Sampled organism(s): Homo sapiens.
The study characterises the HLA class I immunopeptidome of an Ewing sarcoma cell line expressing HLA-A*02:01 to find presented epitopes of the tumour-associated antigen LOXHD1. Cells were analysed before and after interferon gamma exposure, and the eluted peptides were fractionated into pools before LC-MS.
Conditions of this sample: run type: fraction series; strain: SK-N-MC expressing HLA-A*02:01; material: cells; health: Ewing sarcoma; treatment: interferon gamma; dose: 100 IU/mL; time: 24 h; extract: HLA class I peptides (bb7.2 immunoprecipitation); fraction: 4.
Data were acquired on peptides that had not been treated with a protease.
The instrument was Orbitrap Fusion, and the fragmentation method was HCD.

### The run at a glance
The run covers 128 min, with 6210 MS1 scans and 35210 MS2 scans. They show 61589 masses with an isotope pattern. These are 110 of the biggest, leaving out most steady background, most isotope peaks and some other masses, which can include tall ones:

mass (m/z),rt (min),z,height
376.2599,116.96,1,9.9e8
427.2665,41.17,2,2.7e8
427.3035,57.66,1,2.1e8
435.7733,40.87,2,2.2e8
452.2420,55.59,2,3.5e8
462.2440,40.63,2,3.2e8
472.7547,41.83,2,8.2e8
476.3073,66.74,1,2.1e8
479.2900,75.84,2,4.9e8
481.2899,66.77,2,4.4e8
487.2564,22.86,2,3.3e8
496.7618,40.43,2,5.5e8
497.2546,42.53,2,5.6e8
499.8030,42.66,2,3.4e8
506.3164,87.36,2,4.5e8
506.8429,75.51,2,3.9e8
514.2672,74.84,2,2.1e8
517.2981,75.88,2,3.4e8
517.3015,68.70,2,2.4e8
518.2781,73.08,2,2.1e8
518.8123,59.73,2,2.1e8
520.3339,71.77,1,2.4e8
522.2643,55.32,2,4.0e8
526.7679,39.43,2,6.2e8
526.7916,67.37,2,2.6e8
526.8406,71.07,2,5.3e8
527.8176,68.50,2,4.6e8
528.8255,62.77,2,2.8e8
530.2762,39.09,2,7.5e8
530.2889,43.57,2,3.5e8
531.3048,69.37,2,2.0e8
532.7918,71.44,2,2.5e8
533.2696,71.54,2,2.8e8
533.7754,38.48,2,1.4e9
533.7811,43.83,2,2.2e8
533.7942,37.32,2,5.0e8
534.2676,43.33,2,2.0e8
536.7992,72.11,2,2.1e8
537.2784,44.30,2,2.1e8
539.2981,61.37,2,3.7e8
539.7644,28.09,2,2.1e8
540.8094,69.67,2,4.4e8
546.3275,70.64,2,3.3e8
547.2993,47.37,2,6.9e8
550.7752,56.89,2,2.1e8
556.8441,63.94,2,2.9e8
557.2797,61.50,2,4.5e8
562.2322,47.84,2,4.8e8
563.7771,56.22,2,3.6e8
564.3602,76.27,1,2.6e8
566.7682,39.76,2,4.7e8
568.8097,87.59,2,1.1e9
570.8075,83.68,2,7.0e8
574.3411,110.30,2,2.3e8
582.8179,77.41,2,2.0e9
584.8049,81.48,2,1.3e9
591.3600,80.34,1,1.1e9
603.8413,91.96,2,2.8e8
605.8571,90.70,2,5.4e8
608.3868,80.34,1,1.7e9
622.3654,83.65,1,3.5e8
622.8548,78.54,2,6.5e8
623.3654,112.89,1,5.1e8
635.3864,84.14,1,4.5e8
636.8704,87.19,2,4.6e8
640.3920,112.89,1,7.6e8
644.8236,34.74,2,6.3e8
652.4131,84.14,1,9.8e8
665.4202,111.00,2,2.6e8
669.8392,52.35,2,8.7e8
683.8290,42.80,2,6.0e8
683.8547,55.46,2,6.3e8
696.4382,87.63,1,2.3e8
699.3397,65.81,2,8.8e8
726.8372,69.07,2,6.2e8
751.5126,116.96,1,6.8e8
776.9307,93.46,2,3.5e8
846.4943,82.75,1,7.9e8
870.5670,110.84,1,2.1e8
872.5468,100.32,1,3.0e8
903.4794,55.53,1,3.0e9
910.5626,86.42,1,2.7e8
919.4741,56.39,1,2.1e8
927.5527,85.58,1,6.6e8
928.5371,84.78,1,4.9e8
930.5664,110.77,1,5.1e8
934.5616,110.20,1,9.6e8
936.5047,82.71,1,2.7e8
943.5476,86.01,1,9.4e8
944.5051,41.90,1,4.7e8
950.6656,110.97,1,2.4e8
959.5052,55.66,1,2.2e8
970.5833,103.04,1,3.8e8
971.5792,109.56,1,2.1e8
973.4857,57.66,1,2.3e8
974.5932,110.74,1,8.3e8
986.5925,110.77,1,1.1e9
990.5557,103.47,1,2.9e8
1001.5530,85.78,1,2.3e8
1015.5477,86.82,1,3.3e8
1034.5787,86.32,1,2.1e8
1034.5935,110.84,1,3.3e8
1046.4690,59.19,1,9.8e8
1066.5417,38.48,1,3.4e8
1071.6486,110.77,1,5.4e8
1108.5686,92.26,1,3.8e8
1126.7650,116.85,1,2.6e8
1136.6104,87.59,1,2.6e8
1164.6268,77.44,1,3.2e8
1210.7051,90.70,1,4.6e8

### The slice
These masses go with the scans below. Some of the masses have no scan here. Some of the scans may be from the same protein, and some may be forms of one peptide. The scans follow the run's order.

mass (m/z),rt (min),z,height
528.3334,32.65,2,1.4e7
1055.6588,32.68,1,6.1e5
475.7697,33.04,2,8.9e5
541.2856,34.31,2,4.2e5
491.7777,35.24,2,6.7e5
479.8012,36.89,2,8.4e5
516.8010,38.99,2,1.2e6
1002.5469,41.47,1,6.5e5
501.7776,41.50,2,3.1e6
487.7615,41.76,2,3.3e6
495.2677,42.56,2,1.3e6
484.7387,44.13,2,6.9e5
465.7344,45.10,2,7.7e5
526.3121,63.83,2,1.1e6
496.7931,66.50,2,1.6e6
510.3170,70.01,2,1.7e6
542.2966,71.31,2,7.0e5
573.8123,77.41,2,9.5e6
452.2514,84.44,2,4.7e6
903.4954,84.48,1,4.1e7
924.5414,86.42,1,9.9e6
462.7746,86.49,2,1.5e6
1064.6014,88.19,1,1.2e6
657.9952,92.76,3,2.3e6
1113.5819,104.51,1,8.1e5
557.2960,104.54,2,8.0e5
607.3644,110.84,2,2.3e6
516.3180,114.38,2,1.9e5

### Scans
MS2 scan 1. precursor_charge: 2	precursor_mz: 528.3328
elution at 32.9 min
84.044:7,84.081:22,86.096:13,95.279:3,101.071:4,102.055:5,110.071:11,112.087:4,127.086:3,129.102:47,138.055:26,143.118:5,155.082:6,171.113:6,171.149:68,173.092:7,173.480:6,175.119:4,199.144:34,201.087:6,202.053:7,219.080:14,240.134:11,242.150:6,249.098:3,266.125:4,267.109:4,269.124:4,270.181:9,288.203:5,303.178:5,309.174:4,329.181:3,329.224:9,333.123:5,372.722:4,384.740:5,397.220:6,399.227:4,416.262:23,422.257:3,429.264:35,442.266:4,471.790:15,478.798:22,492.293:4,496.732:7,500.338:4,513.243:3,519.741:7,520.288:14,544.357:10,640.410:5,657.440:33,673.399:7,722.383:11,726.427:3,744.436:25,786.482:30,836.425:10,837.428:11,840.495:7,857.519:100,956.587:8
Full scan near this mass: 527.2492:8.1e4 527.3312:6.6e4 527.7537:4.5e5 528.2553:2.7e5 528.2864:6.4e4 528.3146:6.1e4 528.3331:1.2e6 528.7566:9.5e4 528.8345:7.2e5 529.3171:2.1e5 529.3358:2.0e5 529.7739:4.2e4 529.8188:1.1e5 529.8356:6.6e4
Top hit: VVAEKIQRI
ID confidence: 0.98
Source protein: AN1-type zinc finger protein 5 (ZFAND5, O76080)
Peak assignments: 84.044 [imm. E-H2O], 84.081 [imm. K-NH3], 86.096 [imm. L/I], 101.071 [imm. Q], 102.055 [imm. E], 112.087 [imm. R-NH3], 143.118 [internal VA-CO], 171.113 [internal VA], 171.149 [a2], 173.092 [internal AE-CO], 199.144 [b2], 201.087 [internal AE], 242.150 [internal IQ], 270.181 [b3], 288.203 [y2], 329.181 [internal AEK], 329.224 [y5++], 399.227 [b4], 416.262 [y3], 429.264 [y7++], 442.266 [internal AEKI], 478.798 [y8++], 657.440 [y5], 786.482 [y6], 840.495 [y7-NH3], 857.519 [y7], 956.587 [y8]

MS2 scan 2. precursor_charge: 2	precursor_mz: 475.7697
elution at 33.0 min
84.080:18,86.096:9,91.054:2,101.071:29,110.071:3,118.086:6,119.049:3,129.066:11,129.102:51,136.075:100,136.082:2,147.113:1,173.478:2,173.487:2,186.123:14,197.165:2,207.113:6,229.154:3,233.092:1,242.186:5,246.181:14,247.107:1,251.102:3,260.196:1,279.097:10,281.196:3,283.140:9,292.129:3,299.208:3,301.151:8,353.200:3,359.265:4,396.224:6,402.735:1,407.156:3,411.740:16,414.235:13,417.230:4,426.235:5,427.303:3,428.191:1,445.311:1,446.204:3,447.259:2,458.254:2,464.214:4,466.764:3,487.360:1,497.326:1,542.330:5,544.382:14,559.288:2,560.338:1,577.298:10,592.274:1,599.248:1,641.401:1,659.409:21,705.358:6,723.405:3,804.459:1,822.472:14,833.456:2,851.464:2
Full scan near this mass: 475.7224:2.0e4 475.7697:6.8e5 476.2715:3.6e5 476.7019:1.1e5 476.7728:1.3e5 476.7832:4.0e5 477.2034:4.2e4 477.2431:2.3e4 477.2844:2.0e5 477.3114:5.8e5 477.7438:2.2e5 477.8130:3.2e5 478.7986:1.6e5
Top hit: GAYDGKIKV
ID confidence: 0.99
Source protein: F-box/WD repeat-containing protein 1A (BTRC, Q9Y297) (or a close relative)
Peak assignments: 84.080 [imm. K-NH3], 86.096 [imm. L/I], 101.071 [a2], 118.086 [y1], 129.066 [b2], 136.075 [imm. Y], 186.123 [internal GK], 229.154 [y2-NH3], 242.186 [internal KI], 246.181 [y2], 251.102 [internal YD-CO], 279.097 [internal YD], 292.129 [b3], 299.208 [internal GKI], 301.151 [internal DGK], 359.265 [y3], 402.735 [y7-H2O++], 407.156 [b4], 411.740 [y7++], 414.235 [internal DGKI], 417.230 [b8++], 427.303 [internal GKIK], 447.259 [y8++], 464.214 [internal YDGK], 466.764 [parent-H2O++], 487.360 [y4], 544.382 [y5], 592.274 [b6], 641.401 [y6-H2O], 659.409 [y6], 705.358 [b7], 804.459 [y7-H2O], 822.472 [y7], 833.456 [b8]

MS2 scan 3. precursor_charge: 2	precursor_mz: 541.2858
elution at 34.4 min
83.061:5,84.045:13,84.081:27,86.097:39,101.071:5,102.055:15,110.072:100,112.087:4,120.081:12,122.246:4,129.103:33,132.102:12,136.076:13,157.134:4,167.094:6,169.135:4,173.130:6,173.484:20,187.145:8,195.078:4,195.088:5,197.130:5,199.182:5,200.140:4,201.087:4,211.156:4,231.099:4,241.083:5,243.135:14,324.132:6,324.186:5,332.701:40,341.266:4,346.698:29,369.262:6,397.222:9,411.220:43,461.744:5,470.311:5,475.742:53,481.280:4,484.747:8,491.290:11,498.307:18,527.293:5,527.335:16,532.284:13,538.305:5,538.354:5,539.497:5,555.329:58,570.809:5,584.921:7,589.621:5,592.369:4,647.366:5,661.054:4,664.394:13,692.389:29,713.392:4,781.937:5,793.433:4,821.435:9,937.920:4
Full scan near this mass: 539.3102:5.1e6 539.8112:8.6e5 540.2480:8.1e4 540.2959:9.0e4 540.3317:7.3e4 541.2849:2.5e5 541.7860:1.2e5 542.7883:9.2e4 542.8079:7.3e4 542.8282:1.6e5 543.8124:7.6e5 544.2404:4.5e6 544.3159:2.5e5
Top hit: RVLEGHEEL
ID confidence: 0.99
Source protein: F-box/WD repeat-containing protein 1A (BTRC, Q9Y297) (or a close relative)
Peak assignments: 84.045 [imm. E-H2O], 86.097 [imm. L/I], 102.055 [imm. E], 110.072 [imm. H], 112.087 [imm. R-NH3], 132.102 [y1], 167.094 [internal GH-CO], 195.088 [internal GH], 243.135 [y2-H2O], 324.132 [internal EGH], 341.266 [a3], 346.698 [b6++], 369.262 [b3], 411.220 [b7++], 470.311 [a4], 475.742 [b8++], 481.280 [b4-NH3], 498.307 [b4], 527.335 [a5], 532.284 [parent-H2O++], 538.305 [b5-NH3], 555.329 [b5], 664.394 [a6], 692.389 [b6], 793.433 [a7], 821.435 [b7]

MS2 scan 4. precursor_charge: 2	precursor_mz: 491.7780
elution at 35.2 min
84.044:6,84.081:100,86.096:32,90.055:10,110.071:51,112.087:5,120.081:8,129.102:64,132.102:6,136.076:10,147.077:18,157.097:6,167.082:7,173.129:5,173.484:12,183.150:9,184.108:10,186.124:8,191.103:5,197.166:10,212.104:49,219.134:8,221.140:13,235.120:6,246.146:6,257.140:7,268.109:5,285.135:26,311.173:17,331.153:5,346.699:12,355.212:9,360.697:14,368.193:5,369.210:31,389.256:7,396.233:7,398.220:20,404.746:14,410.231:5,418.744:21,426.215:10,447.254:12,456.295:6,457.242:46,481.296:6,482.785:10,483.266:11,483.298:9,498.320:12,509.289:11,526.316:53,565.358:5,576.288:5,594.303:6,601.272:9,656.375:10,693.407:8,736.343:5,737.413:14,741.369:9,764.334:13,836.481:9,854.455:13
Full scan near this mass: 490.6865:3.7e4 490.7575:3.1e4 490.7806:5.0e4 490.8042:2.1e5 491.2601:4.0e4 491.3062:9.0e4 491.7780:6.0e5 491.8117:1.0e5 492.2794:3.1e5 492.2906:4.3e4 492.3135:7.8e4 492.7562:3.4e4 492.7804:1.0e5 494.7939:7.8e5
Top hit: KIFHPNVGA
ID confidence: 0.99
Source protein: Ubiquitin-conjugating enzyme E2 S (UBE2S, Q16763)
Peak assignments: 84.081 [imm. K-NH3], 86.096 [imm. L/I], 90.055 [y1], 110.071 [imm. H], 120.081 [imm. F], 129.102 [internal VG-CO], 147.077 [y2], 157.097 [internal VG], 184.108 [internal PN-CO], 212.104 [internal PN], 235.120 [internal HP], 246.146 [y3], 257.140 [internal FH-CO], 285.135 [internal FH], 311.173 [internal PNV], 360.697 [b6-NH3++], 368.193 [internal PNVG], 369.210 [b6++], 389.256 [b3], 398.220 [internal IFH], 410.231 [b7-NH3++], 418.744 [b7++], 447.254 [b8++], 457.242 [y5], 483.266 [parent-NH3++], 498.320 [a4], 509.289 [b4-NH3], 526.316 [b4], 594.303 [y6], 737.413 [b6], 741.369 [y7], 836.481 [b7], 854.455 [y8]

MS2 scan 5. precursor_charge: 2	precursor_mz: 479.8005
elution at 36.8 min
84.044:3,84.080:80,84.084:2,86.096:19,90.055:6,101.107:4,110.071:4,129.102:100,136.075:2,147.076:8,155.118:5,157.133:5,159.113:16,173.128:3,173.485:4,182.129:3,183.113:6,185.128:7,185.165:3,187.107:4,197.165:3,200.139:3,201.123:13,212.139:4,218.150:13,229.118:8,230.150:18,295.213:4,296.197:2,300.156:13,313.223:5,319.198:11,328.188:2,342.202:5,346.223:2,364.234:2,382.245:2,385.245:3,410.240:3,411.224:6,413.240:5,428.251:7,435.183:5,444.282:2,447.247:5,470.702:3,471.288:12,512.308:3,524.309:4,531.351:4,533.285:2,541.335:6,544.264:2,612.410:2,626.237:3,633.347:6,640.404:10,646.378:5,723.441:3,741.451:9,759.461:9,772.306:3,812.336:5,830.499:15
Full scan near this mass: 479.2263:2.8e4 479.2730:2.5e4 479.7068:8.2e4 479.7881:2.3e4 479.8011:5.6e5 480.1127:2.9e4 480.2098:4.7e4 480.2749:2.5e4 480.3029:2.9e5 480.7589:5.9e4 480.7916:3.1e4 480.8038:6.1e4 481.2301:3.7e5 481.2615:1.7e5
Top hit: KAIDLVTKA
ID confidence: 0.99
Source protein: Vacuolar protein sorting-associated protein 4A (VPS4A, Q9UN37)
Peak assignments: 84.080 [imm. K-NH3], 86.096 [imm. L/I], 90.055 [y1], 101.107 [a1], 182.129 [b2-H2O], 183.113 [b2-NH3], 200.139 [b2], 201.123 [y2-NH3], 218.150 [y2], 295.213 [b3-H2O], 296.197 [b3-NH3], 300.156 [internal AID], 313.223 [b3], 319.198 [y3], 328.188 [internal DLV], 342.202 [internal IDL], 410.240 [b4-H2O], 411.224 [b4-NH3], 413.240 [internal AIDL], 428.251 [b4], 471.288 [parent-NH3++], 524.309 [b5-NH3], 531.351 [y5], 541.335 [b5], 612.410 [a6], 640.404 [b6], 646.378 [y6], 723.441 [b7-H2O], 741.451 [b7], 759.461 [y7], 830.499 [y8]

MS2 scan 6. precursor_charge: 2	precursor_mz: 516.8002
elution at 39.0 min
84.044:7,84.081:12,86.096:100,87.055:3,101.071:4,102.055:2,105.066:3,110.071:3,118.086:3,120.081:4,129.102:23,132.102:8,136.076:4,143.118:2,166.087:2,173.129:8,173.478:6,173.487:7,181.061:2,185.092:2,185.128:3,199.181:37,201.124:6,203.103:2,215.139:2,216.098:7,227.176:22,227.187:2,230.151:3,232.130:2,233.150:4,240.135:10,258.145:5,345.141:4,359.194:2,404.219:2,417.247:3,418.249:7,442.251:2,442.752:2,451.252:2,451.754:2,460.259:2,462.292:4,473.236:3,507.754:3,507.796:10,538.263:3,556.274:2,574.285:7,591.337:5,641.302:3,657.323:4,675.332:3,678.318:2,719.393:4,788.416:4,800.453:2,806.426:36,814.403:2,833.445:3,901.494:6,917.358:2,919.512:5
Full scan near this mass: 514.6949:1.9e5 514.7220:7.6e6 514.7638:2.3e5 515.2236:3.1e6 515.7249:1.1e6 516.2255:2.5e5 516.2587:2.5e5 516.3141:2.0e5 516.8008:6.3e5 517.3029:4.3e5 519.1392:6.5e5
Top hit: ILSQEKTTL
ID confidence: 0.99
Source protein: Calcium-independent phospholipase A2-gamma (PNPLA8, Q9NP80)
Peak assignments: 84.044 [imm. E-H2O], 84.081 [imm. K-NH3], 86.096 [imm. L/I], 101.071 [imm. Q], 102.055 [imm. E], 132.102 [y1], 173.129 [internal LS-CO], 185.092 [internal TT-H2O], 199.181 [a2], 201.124 [internal LS], 203.103 [internal TT], 215.139 [y2-H2O], 216.098 [internal SQ], 227.176 [b2], 230.151 [internal KT], 233.150 [y2], 240.135 [internal EK-H2O], 258.145 [internal EK], 345.141 [internal SQE], 359.194 [internal EKT], 442.251 [b8-H2O++], 442.752 [b8-H2O++ isotope], 451.252 [b8++], 451.754 [b8++ isotope], 460.259 [y8++], 462.292 [y4], 473.236 [internal SQEK], 507.796 [parent-H2O++], 591.337 [y5], 719.393 [y6], 788.416 [y7-H2O], 800.453 [b7], 806.426 [y7], 901.494 [b8], 919.512 [y8]

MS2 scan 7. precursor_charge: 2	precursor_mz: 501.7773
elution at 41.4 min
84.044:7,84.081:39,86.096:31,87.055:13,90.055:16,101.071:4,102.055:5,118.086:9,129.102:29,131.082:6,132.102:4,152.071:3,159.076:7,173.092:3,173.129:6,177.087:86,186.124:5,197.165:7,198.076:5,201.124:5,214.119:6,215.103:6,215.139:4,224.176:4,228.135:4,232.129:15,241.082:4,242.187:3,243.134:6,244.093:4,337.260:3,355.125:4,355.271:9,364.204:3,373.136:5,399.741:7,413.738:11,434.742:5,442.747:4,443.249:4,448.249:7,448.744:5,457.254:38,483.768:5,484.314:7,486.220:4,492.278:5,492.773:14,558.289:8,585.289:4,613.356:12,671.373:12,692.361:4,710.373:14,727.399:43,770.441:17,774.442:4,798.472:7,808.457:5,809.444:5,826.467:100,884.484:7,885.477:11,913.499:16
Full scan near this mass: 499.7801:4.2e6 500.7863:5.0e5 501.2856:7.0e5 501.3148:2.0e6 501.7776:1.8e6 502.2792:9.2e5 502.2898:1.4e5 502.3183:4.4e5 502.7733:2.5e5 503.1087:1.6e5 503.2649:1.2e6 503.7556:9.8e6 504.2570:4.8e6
Top hit: KLLEENVSA
ID confidence: 0.99
Source protein: Structural maintenance of chromosomes protein 4 (SMC4, Q9NTJ3)
Peak assignments: 84.044 [imm. E-H2O], 84.081 [imm. K-NH3], 86.096 [imm. L/I], 87.055 [imm. N], 90.055 [y1], 102.055 [imm. E], 159.076 [y2-H2O], 177.087 [y2], 186.124 [internal NV-CO], 214.119 [internal NV], 215.139 [internal LE-CO], 224.176 [b2-H2O], 242.187 [b2], 243.134 [internal LE], 244.093 [internal EN], 337.260 [b3-H2O], 355.125 [internal EEN-H2O], 355.271 [b3], 364.204 [b6++], 373.136 [internal EEN], 413.738 [b7++], 448.249 [b8-H2O++], 448.744 [b8-NH3++], 457.254 [b8++], 484.314 [b4], 486.220 [internal LEEN], 492.773 [parent-H2O++], 613.356 [b5], 710.373 [b6-NH3], 727.399 [b6], 798.472 [a7], 808.457 [b7-H2O], 809.444 [b7-NH3], 826.467 [b7], 913.499 [b8]

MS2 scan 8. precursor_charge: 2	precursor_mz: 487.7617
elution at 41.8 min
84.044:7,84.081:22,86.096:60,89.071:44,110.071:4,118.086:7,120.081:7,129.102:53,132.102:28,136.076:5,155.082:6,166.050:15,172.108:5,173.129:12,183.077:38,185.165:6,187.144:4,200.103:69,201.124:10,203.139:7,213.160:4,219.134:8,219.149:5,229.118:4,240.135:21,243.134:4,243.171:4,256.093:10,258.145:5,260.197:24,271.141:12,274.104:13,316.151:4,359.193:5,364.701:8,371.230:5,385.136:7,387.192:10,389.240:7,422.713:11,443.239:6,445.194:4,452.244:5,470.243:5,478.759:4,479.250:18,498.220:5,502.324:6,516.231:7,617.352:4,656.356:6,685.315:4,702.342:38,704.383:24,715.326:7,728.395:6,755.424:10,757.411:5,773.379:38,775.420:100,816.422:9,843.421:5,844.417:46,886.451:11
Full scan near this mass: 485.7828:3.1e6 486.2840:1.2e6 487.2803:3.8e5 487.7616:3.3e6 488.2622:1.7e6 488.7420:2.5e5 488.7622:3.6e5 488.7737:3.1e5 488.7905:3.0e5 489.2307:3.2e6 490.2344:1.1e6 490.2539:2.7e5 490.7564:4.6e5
Top hit: AQASDLEKI
ID confidence: 0.99
Source protein: Transaldolase (TALDO1, P37837)
Peak assignments: 84.044 [imm. E-H2O], 84.081 [imm. K-NH3], 86.096 [imm. L/I], 132.102 [y1], 172.108 [a2], 183.077 [b2-NH3], 200.103 [b2], 201.124 [internal DL-CO], 229.118 [internal DL], 240.135 [internal EK-H2O], 243.134 [internal LE], 243.171 [y2-NH3], 256.093 [internal ASD-H2O], 258.145 [internal EK], 260.197 [y2], 271.141 [b3], 274.104 [internal ASD], 316.151 [internal SDL], 371.230 [y3-H2O], 389.240 [y3], 443.239 [y8-H2O++], 445.194 [internal SDLE], 452.244 [y8++], 478.759 [parent-H2O++], 479.250 [parent-NH3++], 502.324 [y4], 617.352 [y5], 704.383 [y6], 715.326 [b7], 757.411 [y7-H2O], 775.420 [y7], 843.421 [b8], 886.451 [y8-NH3]

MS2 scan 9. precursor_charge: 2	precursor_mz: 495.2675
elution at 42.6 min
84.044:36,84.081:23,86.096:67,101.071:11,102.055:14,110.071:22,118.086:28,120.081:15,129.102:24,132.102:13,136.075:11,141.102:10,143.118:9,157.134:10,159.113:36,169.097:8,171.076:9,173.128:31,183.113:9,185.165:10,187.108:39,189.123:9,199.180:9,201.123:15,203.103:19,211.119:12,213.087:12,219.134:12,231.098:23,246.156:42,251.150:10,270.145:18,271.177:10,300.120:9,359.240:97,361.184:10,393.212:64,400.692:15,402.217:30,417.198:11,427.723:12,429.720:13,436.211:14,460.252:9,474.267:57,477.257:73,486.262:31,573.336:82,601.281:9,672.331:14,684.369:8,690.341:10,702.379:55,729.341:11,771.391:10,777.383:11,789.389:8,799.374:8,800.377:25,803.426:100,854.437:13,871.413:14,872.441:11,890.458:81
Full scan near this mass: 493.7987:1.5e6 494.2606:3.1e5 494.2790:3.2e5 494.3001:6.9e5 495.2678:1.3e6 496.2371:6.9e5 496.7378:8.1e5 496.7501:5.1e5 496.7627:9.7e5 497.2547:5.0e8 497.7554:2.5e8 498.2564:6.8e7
Top hit: VSTEVDARL
ID confidence: 0.99
Source protein: Transaldolase (TALDO1, P37837)
Peak assignments: 84.044 [imm. E-H2O], 86.096 [imm. L/I], 102.055 [imm. E], 132.102 [y1], 159.113 [a2], 169.097 [b2-H2O], 187.108 [b2], 203.103 [internal TE-CO], 213.087 [internal TE-H2O], 231.098 [internal TE], 270.145 [b3-H2O], 271.177 [y2-NH3], 359.240 [y3], 393.212 [y7-H2O++], 402.217 [y7++], 417.198 [b4], 429.720 [b8++], 474.267 [y4], 486.262 [parent-H2O++], 573.336 [y5], 684.369 [y6-H2O], 702.379 [y6], 803.426 [y7], 872.441 [y8-H2O], 890.458 [y8]

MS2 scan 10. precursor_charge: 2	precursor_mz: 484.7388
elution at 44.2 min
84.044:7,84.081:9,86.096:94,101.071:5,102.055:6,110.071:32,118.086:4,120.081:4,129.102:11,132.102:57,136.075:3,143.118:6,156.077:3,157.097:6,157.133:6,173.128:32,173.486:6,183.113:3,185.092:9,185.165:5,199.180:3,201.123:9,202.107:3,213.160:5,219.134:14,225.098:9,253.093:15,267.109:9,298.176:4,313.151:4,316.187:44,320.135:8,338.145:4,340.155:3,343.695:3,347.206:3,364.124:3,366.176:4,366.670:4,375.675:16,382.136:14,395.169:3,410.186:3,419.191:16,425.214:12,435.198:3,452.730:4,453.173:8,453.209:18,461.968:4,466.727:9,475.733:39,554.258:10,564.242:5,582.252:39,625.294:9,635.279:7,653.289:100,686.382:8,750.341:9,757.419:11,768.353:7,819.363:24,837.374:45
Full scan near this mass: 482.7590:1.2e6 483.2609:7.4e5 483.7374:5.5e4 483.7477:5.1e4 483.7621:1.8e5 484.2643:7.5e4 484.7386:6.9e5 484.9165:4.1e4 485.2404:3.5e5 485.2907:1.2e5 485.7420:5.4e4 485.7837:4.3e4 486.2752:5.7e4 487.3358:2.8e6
Top hit: SLDHEAPSL
ID confidence: 0.99
Source protein: Zinc finger CCCH domain-containing protein 3 (ZC3H3, Q8IXZ2)
Peak assignments: 84.044 [imm. E-H2O], 86.096 [imm. L/I], 102.055 [imm. E], 110.071 [imm. H], 132.102 [y1], 157.097 [internal PS-CO], 173.128 [a2], 183.113 [b2-H2O], 185.092 [internal PS], 201.123 [b2], 219.134 [y2], 225.098 [internal DH-CO], 253.093 [internal DH], 267.109 [internal HE], 298.176 [y3-H2O], 316.187 [y3], 320.135 [internal HEA-H2O], 338.145 [internal HEA], 364.124 [internal DHE-H2O], 366.176 [internal LDH], 366.670 [b7-H2O++], 375.675 [b7++], 382.136 [internal DHE], 410.186 [b8-H2O++], 419.191 [b8++], 425.214 [a4], 435.198 [b4-H2O], 453.173 [internal DHEA], 453.209 [b4], 475.733 [parent-H2O++], 554.258 [a5], 564.242 [b5-H2O], 582.252 [b5], 625.294 [a6], 635.279 [b6-H2O], 653.289 [b6], 750.341 [b7], 768.353 [y7], 819.363 [b8-H2O], 837.374 [b8]

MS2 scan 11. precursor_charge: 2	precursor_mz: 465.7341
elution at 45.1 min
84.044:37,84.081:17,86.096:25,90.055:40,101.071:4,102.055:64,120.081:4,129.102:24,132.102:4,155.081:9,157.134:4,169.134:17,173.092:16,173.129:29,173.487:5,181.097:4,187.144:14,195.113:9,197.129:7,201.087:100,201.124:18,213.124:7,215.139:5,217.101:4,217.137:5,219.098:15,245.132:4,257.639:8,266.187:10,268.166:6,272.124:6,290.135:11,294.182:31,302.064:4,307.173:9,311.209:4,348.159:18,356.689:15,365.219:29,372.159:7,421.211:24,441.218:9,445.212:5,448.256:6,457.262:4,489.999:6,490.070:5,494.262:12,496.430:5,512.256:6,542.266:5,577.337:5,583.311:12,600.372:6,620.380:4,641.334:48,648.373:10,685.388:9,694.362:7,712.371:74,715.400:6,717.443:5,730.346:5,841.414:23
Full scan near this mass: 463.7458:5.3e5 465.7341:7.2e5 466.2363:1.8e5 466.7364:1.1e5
Top hit: TVM(ox)PPVAEA
ID confidence: 0.99
Source protein: Serine/threonine-protein kinase LATS1 (LATS1, O95835)
Peak assignments: 84.044 [imm. E-H2O], 90.055 [y1], 102.055 [imm. E], 169.134 [internal PV-CO], 173.129 [a2], 195.113 [internal PP], 197.129 [internal PV], 201.087 [y2-H2O], 201.124 [b2], 219.098 [y2], 268.166 [internal PVA], 272.124 [y3-H2O], 290.135 [y3], 294.182 [internal PPV], 348.159 [b3], 365.219 [internal PPVA], 441.218 [internal VM(ox)PP], 445.212 [b4], 494.262 [internal PPVAE], 542.266 [b5], 577.337 [b6-CH4SO], 583.311 [y6], 641.334 [b6], 648.373 [b7-CH4SO], 694.362 [b7-H2O], 712.371 [b7], 730.346 [y7], 841.414 [b8]

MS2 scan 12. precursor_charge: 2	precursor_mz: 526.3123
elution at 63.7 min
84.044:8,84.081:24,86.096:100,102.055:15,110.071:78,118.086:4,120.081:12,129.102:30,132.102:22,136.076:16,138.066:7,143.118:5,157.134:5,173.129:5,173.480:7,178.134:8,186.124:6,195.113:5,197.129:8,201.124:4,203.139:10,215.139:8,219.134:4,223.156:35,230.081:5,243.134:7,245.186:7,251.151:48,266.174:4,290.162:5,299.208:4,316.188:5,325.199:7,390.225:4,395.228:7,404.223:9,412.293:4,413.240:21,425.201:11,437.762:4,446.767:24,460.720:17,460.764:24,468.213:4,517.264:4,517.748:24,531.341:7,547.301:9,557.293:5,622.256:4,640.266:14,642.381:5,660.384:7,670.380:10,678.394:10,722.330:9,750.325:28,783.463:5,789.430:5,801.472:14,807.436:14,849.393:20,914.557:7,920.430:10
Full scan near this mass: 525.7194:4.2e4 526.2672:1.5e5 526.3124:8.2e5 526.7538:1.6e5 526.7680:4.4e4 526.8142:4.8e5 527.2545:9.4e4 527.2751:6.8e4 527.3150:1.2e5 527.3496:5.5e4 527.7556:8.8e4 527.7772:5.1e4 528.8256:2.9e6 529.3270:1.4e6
Top hit: HLGKIEELL
ID confidence: 0.99
Source protein: Probable ATP-dependent RNA helicase DDX56 (DDX56, Q9NY93)
Peak assignments: 84.044 [imm. E-H2O], 84.081 [imm. K-NH3], 86.096 [imm. L/I], 102.055 [imm. E], 110.071 [imm. H], 132.102 [y1], 186.124 [internal GK], 215.139 [internal IE-CO], 223.156 [a2], 243.134 [internal IE], 245.186 [y2], 251.151 [b2], 266.174 [b5-H2O++], 290.162 [b3-H2O], 299.208 [internal LGK], 404.223 [b7++], 412.293 [internal LGKI], 460.764 [b8++], 531.341 [b5-H2O], 660.384 [b6-H2O], 678.394 [b6], 783.463 [y7-H2O], 789.430 [b7-H2O], 801.472 [y7], 807.436 [b7], 914.557 [y8]

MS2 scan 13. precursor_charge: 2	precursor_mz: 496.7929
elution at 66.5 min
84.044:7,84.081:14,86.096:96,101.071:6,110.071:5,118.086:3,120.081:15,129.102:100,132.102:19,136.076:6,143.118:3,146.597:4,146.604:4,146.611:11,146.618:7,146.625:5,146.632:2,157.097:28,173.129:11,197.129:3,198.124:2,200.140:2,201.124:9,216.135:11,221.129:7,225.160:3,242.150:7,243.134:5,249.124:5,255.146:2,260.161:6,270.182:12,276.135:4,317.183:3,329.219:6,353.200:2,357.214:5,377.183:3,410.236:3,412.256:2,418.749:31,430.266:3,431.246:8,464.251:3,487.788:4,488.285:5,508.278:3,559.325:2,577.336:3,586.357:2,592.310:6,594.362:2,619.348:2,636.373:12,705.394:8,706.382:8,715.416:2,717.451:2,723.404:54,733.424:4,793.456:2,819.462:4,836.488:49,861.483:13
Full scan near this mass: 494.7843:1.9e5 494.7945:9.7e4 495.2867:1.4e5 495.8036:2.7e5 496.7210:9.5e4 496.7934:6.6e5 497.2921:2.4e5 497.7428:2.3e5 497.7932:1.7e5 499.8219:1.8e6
Top hit: GVISKTFQL
ID confidence: 0.99
Source protein: CD109 antigen (CD109, Q6YHK3)
Peak assignments: 84.044 [imm. Q-NH3], 84.081 [imm. K-NH3], 86.096 [imm. L/I], 101.071 [imm. Q], 120.081 [imm. F], 129.102 [a2], 132.102 [y1], 157.097 [b2], 173.129 [internal IS-CO], 198.124 [internal SK-H2O], 201.124 [internal IS], 216.135 [internal SK], 221.129 [internal TF-CO], 242.150 [y2-H2O], 243.134 [y2-NH3], 249.124 [internal TF], 260.161 [y2], 270.182 [b3], 276.135 [internal FQ], 317.183 [internal SKT], 329.219 [a4], 353.200 [y6-H2O++], 357.214 [b4], 377.183 [internal TFQ], 410.236 [y7-NH3++], 418.749 [y7++], 430.266 [internal ISKT], 431.246 [b8++], 464.251 [internal SKTF], 487.788 [parent-H2O++], 488.285 [parent-NH3++], 508.278 [y4], 586.357 [b6], 619.348 [y5-NH3], 636.373 [y5], 705.394 [y6-H2O], 706.382 [y6-NH3], 715.416 [b7-H2O], 723.404 [y6], 733.424 [b7], 819.462 [y7-NH3], 836.488 [y7], 861.483 [b8]

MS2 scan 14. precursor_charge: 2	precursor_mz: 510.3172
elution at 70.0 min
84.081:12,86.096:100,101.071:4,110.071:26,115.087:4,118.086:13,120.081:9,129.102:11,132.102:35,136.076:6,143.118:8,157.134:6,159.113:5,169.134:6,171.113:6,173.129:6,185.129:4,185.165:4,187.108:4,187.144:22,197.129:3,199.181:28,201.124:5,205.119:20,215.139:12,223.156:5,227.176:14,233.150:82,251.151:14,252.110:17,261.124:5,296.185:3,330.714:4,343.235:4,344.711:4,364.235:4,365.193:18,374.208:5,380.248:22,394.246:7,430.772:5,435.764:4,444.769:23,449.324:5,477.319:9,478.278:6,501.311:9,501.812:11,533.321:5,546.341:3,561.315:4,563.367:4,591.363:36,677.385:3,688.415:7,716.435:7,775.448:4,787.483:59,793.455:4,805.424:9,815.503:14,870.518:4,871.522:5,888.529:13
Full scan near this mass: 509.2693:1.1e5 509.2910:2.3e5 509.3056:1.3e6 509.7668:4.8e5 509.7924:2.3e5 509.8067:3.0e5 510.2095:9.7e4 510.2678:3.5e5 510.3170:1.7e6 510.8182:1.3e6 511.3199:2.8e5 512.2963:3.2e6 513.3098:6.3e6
Top hit: LILHNPVTL
ID confidence: 0.99
Source protein: Probable ATP-dependent RNA helicase DDX56 (DDX56, Q9NY93)
Peak assignments: 86.096 [imm. L/I], 110.071 [imm. H], 132.102 [y1], 169.134 [internal PV-CO], 173.129 [internal VT-CO], 197.129 [internal PV], 199.181 [a2], 201.124 [internal VT], 215.139 [y2-H2O], 223.156 [internal LH-CO], 227.176 [b2], 233.150 [y2], 251.151 [internal LH], 252.110 [internal HN], 296.185 [b5++], 344.711 [b6++], 364.235 [internal ILH], 365.193 [internal LHN], 394.246 [b7++], 435.764 [b8-H2O++], 444.769 [b8++], 449.324 [a4], 477.319 [b4], 478.278 [internal ILHN], 501.311 [parent-H2O++], 501.812 [parent-H2O++ isotope], 563.367 [a5], 591.363 [b5], 688.415 [b6], 775.448 [y7-H2O], 787.483 [b7], 793.455 [y7], 870.518 [b8-H2O], 888.529 [b8]

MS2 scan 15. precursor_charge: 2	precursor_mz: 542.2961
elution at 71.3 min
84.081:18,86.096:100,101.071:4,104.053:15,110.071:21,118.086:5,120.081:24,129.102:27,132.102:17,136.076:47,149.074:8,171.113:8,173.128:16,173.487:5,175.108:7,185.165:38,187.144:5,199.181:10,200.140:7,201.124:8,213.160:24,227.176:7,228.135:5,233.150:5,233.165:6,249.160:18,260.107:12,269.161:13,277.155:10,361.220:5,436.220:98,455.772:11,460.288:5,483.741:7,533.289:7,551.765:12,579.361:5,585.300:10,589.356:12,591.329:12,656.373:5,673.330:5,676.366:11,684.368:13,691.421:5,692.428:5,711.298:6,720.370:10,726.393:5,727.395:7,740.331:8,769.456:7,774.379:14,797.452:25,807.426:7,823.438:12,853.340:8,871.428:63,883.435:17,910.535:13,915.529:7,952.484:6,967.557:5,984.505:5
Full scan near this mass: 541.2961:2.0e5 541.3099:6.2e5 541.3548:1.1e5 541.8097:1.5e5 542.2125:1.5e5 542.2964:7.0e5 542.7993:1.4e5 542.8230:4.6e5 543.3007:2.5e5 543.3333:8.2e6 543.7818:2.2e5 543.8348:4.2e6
Top hit: VLPTEQFHL
ID confidence: 0.99
Source protein: Probable ATP-dependent RNA helicase DDX56 (DDX56, Q9NY93)
Peak assignments: 86.096 [imm. L/I], 101.071 [imm. Q], 110.071 [imm. H], 120.081 [imm. F], 132.102 [y1], 185.165 [a2], 213.160 [b2], 269.161 [y2], 436.220 [y7++], 533.289 [parent-H2O++], 673.330 [y5], 740.331 [internal PTEQFH], 774.379 [y6], 871.428 [y7], 952.484 [b8]
Likely co-fragmented peptide: SLYEMVSRV (2+), giving 118.086 [y1], 201.124 [b2], 361.220 [y3], 460.288 [y4], 591.329 [y5], 720.370 [y6], 883.435 [y7]

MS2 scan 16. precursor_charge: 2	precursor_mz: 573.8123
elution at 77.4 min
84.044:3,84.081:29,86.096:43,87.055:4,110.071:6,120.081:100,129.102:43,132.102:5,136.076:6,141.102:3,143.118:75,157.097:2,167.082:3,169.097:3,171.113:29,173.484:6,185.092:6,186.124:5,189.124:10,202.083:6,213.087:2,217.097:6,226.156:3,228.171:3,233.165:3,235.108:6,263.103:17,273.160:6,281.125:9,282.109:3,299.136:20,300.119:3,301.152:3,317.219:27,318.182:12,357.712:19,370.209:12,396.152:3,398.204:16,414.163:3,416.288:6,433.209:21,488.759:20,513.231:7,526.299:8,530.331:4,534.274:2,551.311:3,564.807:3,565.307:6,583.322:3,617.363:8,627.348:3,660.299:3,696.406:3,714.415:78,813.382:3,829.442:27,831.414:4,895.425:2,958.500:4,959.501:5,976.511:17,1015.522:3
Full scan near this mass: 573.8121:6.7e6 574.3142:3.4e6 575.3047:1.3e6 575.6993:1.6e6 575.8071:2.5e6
Top hit: GLFDPSNVKGL
ID confidence: 0.99
Source protein: Actin-like protein 6A (ACTL6A, O96019) (or a close relative)
Peak assignments: 84.081 [imm. K-NH3], 86.096 [imm. L/I], 87.055 [imm. N], 120.081 [imm. F], 132.102 [y1], 143.118 [a2], 157.097 [internal PS-CO], 167.082 [internal PS-H2O], 171.113 [b2], 185.092 [internal PS], 186.124 [internal KG], 189.124 [y2], 202.083 [internal SN], 213.087 [internal DP], 228.171 [internal VK], 235.108 [internal FD-CO], 263.103 [internal FD], 281.125 [internal PSN-H2O], 282.109 [internal DPS-H2O], 299.136 [internal PSN], 300.119 [internal DPS], 301.152 [internal SNV], 317.219 [y3], 318.182 [b3], 357.712 [y7++], 398.204 [internal PSNV], 414.163 [internal DPSN], 416.288 [y4], 433.209 [b4], 488.759 [y9++], 526.299 [internal PSNVK], 530.331 [y5], 564.807 [parent-H2O++], 583.322 [internal PSNVKG], 617.363 [y6], 696.406 [y7-H2O], 714.415 [y7], 813.382 [b8-NH3], 829.442 [y8], 958.500 [b9], 959.501 [b9 isotope], 976.511 [y9], 1015.522 [b10]

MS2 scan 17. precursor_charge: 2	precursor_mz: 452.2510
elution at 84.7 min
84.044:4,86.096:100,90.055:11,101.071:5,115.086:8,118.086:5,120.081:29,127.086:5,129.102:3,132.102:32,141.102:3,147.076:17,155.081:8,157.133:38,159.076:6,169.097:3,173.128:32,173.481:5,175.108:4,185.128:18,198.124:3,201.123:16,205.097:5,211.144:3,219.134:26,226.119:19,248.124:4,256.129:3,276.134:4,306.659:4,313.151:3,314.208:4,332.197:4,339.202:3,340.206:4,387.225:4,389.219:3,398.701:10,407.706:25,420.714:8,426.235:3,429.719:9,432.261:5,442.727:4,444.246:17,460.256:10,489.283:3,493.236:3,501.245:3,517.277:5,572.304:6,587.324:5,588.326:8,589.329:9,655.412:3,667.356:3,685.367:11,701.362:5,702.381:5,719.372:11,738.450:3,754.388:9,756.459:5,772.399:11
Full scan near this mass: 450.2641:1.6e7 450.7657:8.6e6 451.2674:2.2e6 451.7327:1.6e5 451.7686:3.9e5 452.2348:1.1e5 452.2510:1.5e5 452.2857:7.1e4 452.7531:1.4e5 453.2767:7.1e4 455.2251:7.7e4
Top hit: ALFGAGPASI
ID confidence: 0.99
Source protein: Dihydropyrimidine dehydrogenase [NADP(+)] (DPYD, Q12882)
Peak assignments: 86.096 [imm. L/I], 120.081 [imm. F], 127.086 [internal GP-CO], 132.102 [y1], 141.102 [internal PA-CO], 155.081 [internal GP], 157.133 [a2], 159.076 [internal AS], 169.097 [internal PA], 185.128 [b2], 201.123 [y2-H2O], 205.097 [internal FG], 219.134 [y2], 226.119 [internal AGP], 256.129 [internal PAS], 276.134 [internal FGA], 313.151 [internal GPAS], 332.197 [b3], 387.225 [y4], 389.219 [b4], 426.235 [y5-H2O], 432.261 [a5], 444.246 [y5], 460.256 [b5], 489.283 [a6], 517.277 [b6], 572.304 [y7], 667.356 [b8-H2O], 685.367 [b8], 701.362 [y8-H2O], 719.372 [y8], 754.388 [b9-H2O], 772.399 [b9]

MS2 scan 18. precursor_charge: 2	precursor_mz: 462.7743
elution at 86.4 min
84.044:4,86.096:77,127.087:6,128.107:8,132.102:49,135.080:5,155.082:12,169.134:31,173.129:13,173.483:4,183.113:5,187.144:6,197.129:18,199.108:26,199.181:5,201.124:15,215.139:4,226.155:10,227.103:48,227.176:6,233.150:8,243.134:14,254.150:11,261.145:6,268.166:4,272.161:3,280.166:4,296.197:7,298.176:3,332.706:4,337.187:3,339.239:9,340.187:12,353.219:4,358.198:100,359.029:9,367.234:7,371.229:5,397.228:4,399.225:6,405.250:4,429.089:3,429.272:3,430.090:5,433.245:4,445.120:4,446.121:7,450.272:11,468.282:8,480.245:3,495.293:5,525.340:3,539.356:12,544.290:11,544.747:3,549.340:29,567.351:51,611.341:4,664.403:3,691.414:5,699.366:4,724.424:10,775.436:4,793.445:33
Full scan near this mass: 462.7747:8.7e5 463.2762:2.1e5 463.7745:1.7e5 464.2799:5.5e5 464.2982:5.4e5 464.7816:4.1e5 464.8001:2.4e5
Top hit: VTLGPVPEI
ID confidence: 0.99
Source protein: Probable rRNA-processing protein EBP2 (EBNA1BP2, Q99848)
Peak assignments: 84.044 [imm. E-H2O], 86.096 [imm. L/I], 127.087 [internal GP-CO], 132.102 [y1], 155.082 [internal GP], 169.134 [internal PV-CO], 173.129 [a2], 183.113 [b2-H2O], 187.144 [internal TL-CO], 197.129 [internal PV], 199.108 [internal PE-CO], 201.124 [b2], 215.139 [internal TL], 227.103 [internal PE], 243.134 [y2-H2O], 254.150 [internal GPV], 261.145 [y2], 268.166 [internal LGP], 272.161 [internal TLG], 296.197 [b3-H2O], 340.187 [y3-H2O], 353.219 [b4-H2O], 358.198 [y3], 367.234 [internal LGPV], 371.229 [b4], 450.272 [b5-H2O], 468.282 [b5], 539.356 [a6], 549.340 [b6-H2O], 567.351 [b6], 611.341 [y6], 664.403 [b7], 724.424 [y7], 775.436 [b8-H2O], 793.445 [b8]

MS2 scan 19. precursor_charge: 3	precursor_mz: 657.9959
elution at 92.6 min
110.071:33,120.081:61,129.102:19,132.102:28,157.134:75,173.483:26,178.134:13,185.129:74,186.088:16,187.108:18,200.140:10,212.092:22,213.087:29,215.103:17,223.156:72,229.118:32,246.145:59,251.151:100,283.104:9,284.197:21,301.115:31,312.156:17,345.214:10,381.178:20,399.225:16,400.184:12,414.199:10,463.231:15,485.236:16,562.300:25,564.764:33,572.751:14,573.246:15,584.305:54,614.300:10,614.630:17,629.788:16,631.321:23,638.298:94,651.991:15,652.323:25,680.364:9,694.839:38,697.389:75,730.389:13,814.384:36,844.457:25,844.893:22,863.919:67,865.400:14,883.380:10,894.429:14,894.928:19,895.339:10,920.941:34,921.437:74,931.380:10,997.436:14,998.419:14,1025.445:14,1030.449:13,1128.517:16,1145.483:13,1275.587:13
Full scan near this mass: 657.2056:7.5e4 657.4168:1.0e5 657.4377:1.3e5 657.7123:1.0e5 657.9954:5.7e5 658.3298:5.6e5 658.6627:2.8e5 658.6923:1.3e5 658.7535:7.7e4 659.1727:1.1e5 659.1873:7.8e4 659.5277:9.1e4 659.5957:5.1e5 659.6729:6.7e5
Top hit: unidentified

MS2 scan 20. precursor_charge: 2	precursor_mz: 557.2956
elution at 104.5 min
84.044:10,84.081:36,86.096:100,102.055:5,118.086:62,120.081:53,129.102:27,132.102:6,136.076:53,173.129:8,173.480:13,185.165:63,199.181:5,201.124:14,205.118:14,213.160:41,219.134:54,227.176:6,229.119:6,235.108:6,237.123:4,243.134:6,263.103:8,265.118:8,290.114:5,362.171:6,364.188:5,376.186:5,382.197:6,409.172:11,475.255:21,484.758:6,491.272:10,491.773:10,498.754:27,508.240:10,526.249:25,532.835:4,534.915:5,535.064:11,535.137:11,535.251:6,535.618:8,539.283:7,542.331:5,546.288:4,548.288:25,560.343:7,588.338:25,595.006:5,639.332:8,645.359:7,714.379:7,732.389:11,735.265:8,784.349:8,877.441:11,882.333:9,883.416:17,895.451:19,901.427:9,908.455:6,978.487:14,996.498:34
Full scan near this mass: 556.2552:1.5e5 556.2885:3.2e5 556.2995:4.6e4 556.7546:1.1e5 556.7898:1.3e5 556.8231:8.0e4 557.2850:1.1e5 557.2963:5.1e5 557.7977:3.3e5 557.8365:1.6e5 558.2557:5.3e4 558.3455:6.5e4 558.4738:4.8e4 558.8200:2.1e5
Top hit: LVFDIGSYTV
ID confidence: 0.99
Source protein: Actin-like protein 6A (ACTL6A, O96019)
Peak assignments: 86.096 [imm. L/I], 118.086 [y1], 120.081 [imm. F], 136.076 [imm. Y], 185.165 [a2], 201.124 [y2-H2O], 213.160 [b2], 219.134 [y2], 229.119 [internal DI], 235.108 [internal FD-CO], 237.123 [internal YT-CO], 263.103 [internal FD], 265.118 [internal YT], 362.171 [internal VFD], 364.188 [y3-H2O], 376.186 [internal FDI], 382.197 [y3], 409.172 [internal GSYT], 475.255 [b4], 508.240 [y5-H2O], 526.249 [y5], 548.288 [parent-H2O++], 560.343 [a5], 588.338 [b5], 639.332 [y6], 645.359 [b6], 714.379 [b7-H2O], 732.389 [b7], 877.441 [b8-H2O], 883.416 [y8-H2O], 895.451 [b8], 901.427 [y8], 978.487 [b9-H2O], 996.498 [b9]

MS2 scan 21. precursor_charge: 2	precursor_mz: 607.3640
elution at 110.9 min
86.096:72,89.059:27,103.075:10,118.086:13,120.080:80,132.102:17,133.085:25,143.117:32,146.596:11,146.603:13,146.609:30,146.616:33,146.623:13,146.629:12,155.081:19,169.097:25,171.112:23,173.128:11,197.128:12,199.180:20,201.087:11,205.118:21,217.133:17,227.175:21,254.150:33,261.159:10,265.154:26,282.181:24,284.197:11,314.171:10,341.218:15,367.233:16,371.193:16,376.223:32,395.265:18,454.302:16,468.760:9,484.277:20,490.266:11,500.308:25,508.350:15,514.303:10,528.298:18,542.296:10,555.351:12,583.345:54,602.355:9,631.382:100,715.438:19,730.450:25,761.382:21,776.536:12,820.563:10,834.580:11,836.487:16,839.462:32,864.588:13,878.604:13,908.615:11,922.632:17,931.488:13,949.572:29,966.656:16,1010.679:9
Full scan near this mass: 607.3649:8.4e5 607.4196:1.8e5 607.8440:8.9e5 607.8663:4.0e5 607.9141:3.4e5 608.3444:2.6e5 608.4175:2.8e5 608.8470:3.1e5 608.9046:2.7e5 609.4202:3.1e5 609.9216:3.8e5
Top hit: GIAELVPGVLFV
ID confidence: 0.99
Source protein: RuvB-like 1 (RUVBL1, Q9Y265)
Peak assignments: 86.096 [imm. L/I], 118.086 [y1], 120.080 [imm. F], 143.117 [a2], 171.112 [b2], 254.150 [internal VPG], 265.154 [y2], 314.171 [internal IAE], 367.233 [internal LVPG], 371.193 [b4], 484.277 [b5], 514.303 [internal PGVLF], 555.351 [a6], 583.345 [b6], 631.382 [y6], 730.450 [y7], 836.487 [b9], 949.572 [b10]
Likely co-fragmented peptide: GLIGIGDVNPFL (2+), giving 132.102 [y1], 284.197 [b3], 341.218 [b4], 376.223 [y3], 454.302 [b5], 490.266 [y4], 761.382 [y7], 839.462 [b9], 931.488 [y9]

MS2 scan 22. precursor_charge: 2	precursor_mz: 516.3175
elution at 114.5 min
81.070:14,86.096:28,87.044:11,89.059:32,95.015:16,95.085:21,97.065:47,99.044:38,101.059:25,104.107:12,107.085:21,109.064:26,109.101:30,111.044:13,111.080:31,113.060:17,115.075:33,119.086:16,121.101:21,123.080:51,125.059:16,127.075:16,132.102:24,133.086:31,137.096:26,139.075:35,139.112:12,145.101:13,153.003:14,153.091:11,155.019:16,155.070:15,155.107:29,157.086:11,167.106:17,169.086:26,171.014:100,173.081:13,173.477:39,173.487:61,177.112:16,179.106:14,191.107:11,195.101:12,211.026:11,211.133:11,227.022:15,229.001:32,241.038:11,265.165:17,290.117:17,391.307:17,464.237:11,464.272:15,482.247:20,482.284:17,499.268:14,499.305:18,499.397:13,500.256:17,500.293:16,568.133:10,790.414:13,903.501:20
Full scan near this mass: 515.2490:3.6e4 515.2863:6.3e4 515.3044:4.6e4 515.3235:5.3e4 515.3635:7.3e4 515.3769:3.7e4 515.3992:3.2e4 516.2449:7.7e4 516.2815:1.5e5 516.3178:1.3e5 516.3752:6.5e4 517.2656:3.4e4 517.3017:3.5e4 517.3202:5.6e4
Top hit: no reliable match

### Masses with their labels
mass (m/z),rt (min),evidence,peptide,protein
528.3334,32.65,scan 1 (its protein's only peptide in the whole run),VVAEKIQRI,ZFAND5 (rests on one peptide)
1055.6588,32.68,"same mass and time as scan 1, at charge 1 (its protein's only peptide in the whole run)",VVAEKIQRI,ZFAND5 (rests on one peptide)
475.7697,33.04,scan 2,GAYDGKIKV,BTRC (or a close relative)
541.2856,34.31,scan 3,RVLEGHEEL,BTRC (or a close relative)
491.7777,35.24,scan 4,KIFHPNVGA,UBE2S
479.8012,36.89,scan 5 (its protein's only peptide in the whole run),KAIDLVTKA,VPS4A (rests on one peptide)
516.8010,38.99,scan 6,ILSQEKTTL,PNPLA8
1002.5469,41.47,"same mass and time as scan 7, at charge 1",KLLEENVSA,SMC4
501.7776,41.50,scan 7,KLLEENVSA,SMC4
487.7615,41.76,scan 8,AQASDLEKI,TALDO1
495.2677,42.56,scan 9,VSTEVDARL,TALDO1
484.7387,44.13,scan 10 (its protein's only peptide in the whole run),SLDHEAPSL,ZC3H3 (rests on one peptide)
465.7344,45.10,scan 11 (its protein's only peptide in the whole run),TVM(ox)PPVAEA,LATS1 (rests on one peptide)
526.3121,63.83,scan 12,HLGKIEELL,DDX56
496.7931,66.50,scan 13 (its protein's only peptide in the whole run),GVISKTFQL,CD109 (rests on one peptide)
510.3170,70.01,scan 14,LILHNPVTL,DDX56
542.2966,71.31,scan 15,VLPTEQFHL,DDX56
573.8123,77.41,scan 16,GLFDPSNVKGL,ACTL6A (or a close relative)
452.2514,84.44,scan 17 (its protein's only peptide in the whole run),ALFGAGPASI,DPYD (rests on one peptide)
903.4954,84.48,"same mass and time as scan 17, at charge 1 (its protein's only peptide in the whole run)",ALFGAGPASI,DPYD (rests on one peptide)
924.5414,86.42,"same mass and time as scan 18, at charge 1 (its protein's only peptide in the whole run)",VTLGPVPEI,EBNA1BP2 (rests on one peptide)
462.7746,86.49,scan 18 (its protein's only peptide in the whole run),VTLGPVPEI,EBNA1BP2 (rests on one peptide)
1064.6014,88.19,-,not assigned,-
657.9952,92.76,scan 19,not assigned,-
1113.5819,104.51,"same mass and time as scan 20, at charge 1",LVFDIGSYTV,ACTL6A
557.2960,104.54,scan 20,LVFDIGSYTV,ACTL6A
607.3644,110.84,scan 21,GIAELVPGVLFV,RUVBL1
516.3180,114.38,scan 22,not assigned,-

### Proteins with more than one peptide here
- Scans 2 and 3: 2 peptides of F-box/WD repeat-containing protein 1A (BTRC, Q9Y297). These scans cover residues 500-508 and 522-530 of its 605 residues. Each could also come from a close relative.
- Scans 8 and 9: 2 peptides of Transaldolase (TALDO1, P37837). These scans cover residues 103-111 and 279-287 of its 337 residues.
- Scans 12, 14 and 15: 3 peptides of Probable ATP-dependent RNA helicase DDX56 (DDX56, Q9NY93). These scans cover residues 210-218 and 389-404 of its 547 residues.
- Scans 16 and 20: 2 peptides of Actin-like protein 6A (ACTL6A, O96019). These scans cover residues 14-23 and 307-317 of its 429 residues. 1 of the peptides could also come from a close relative.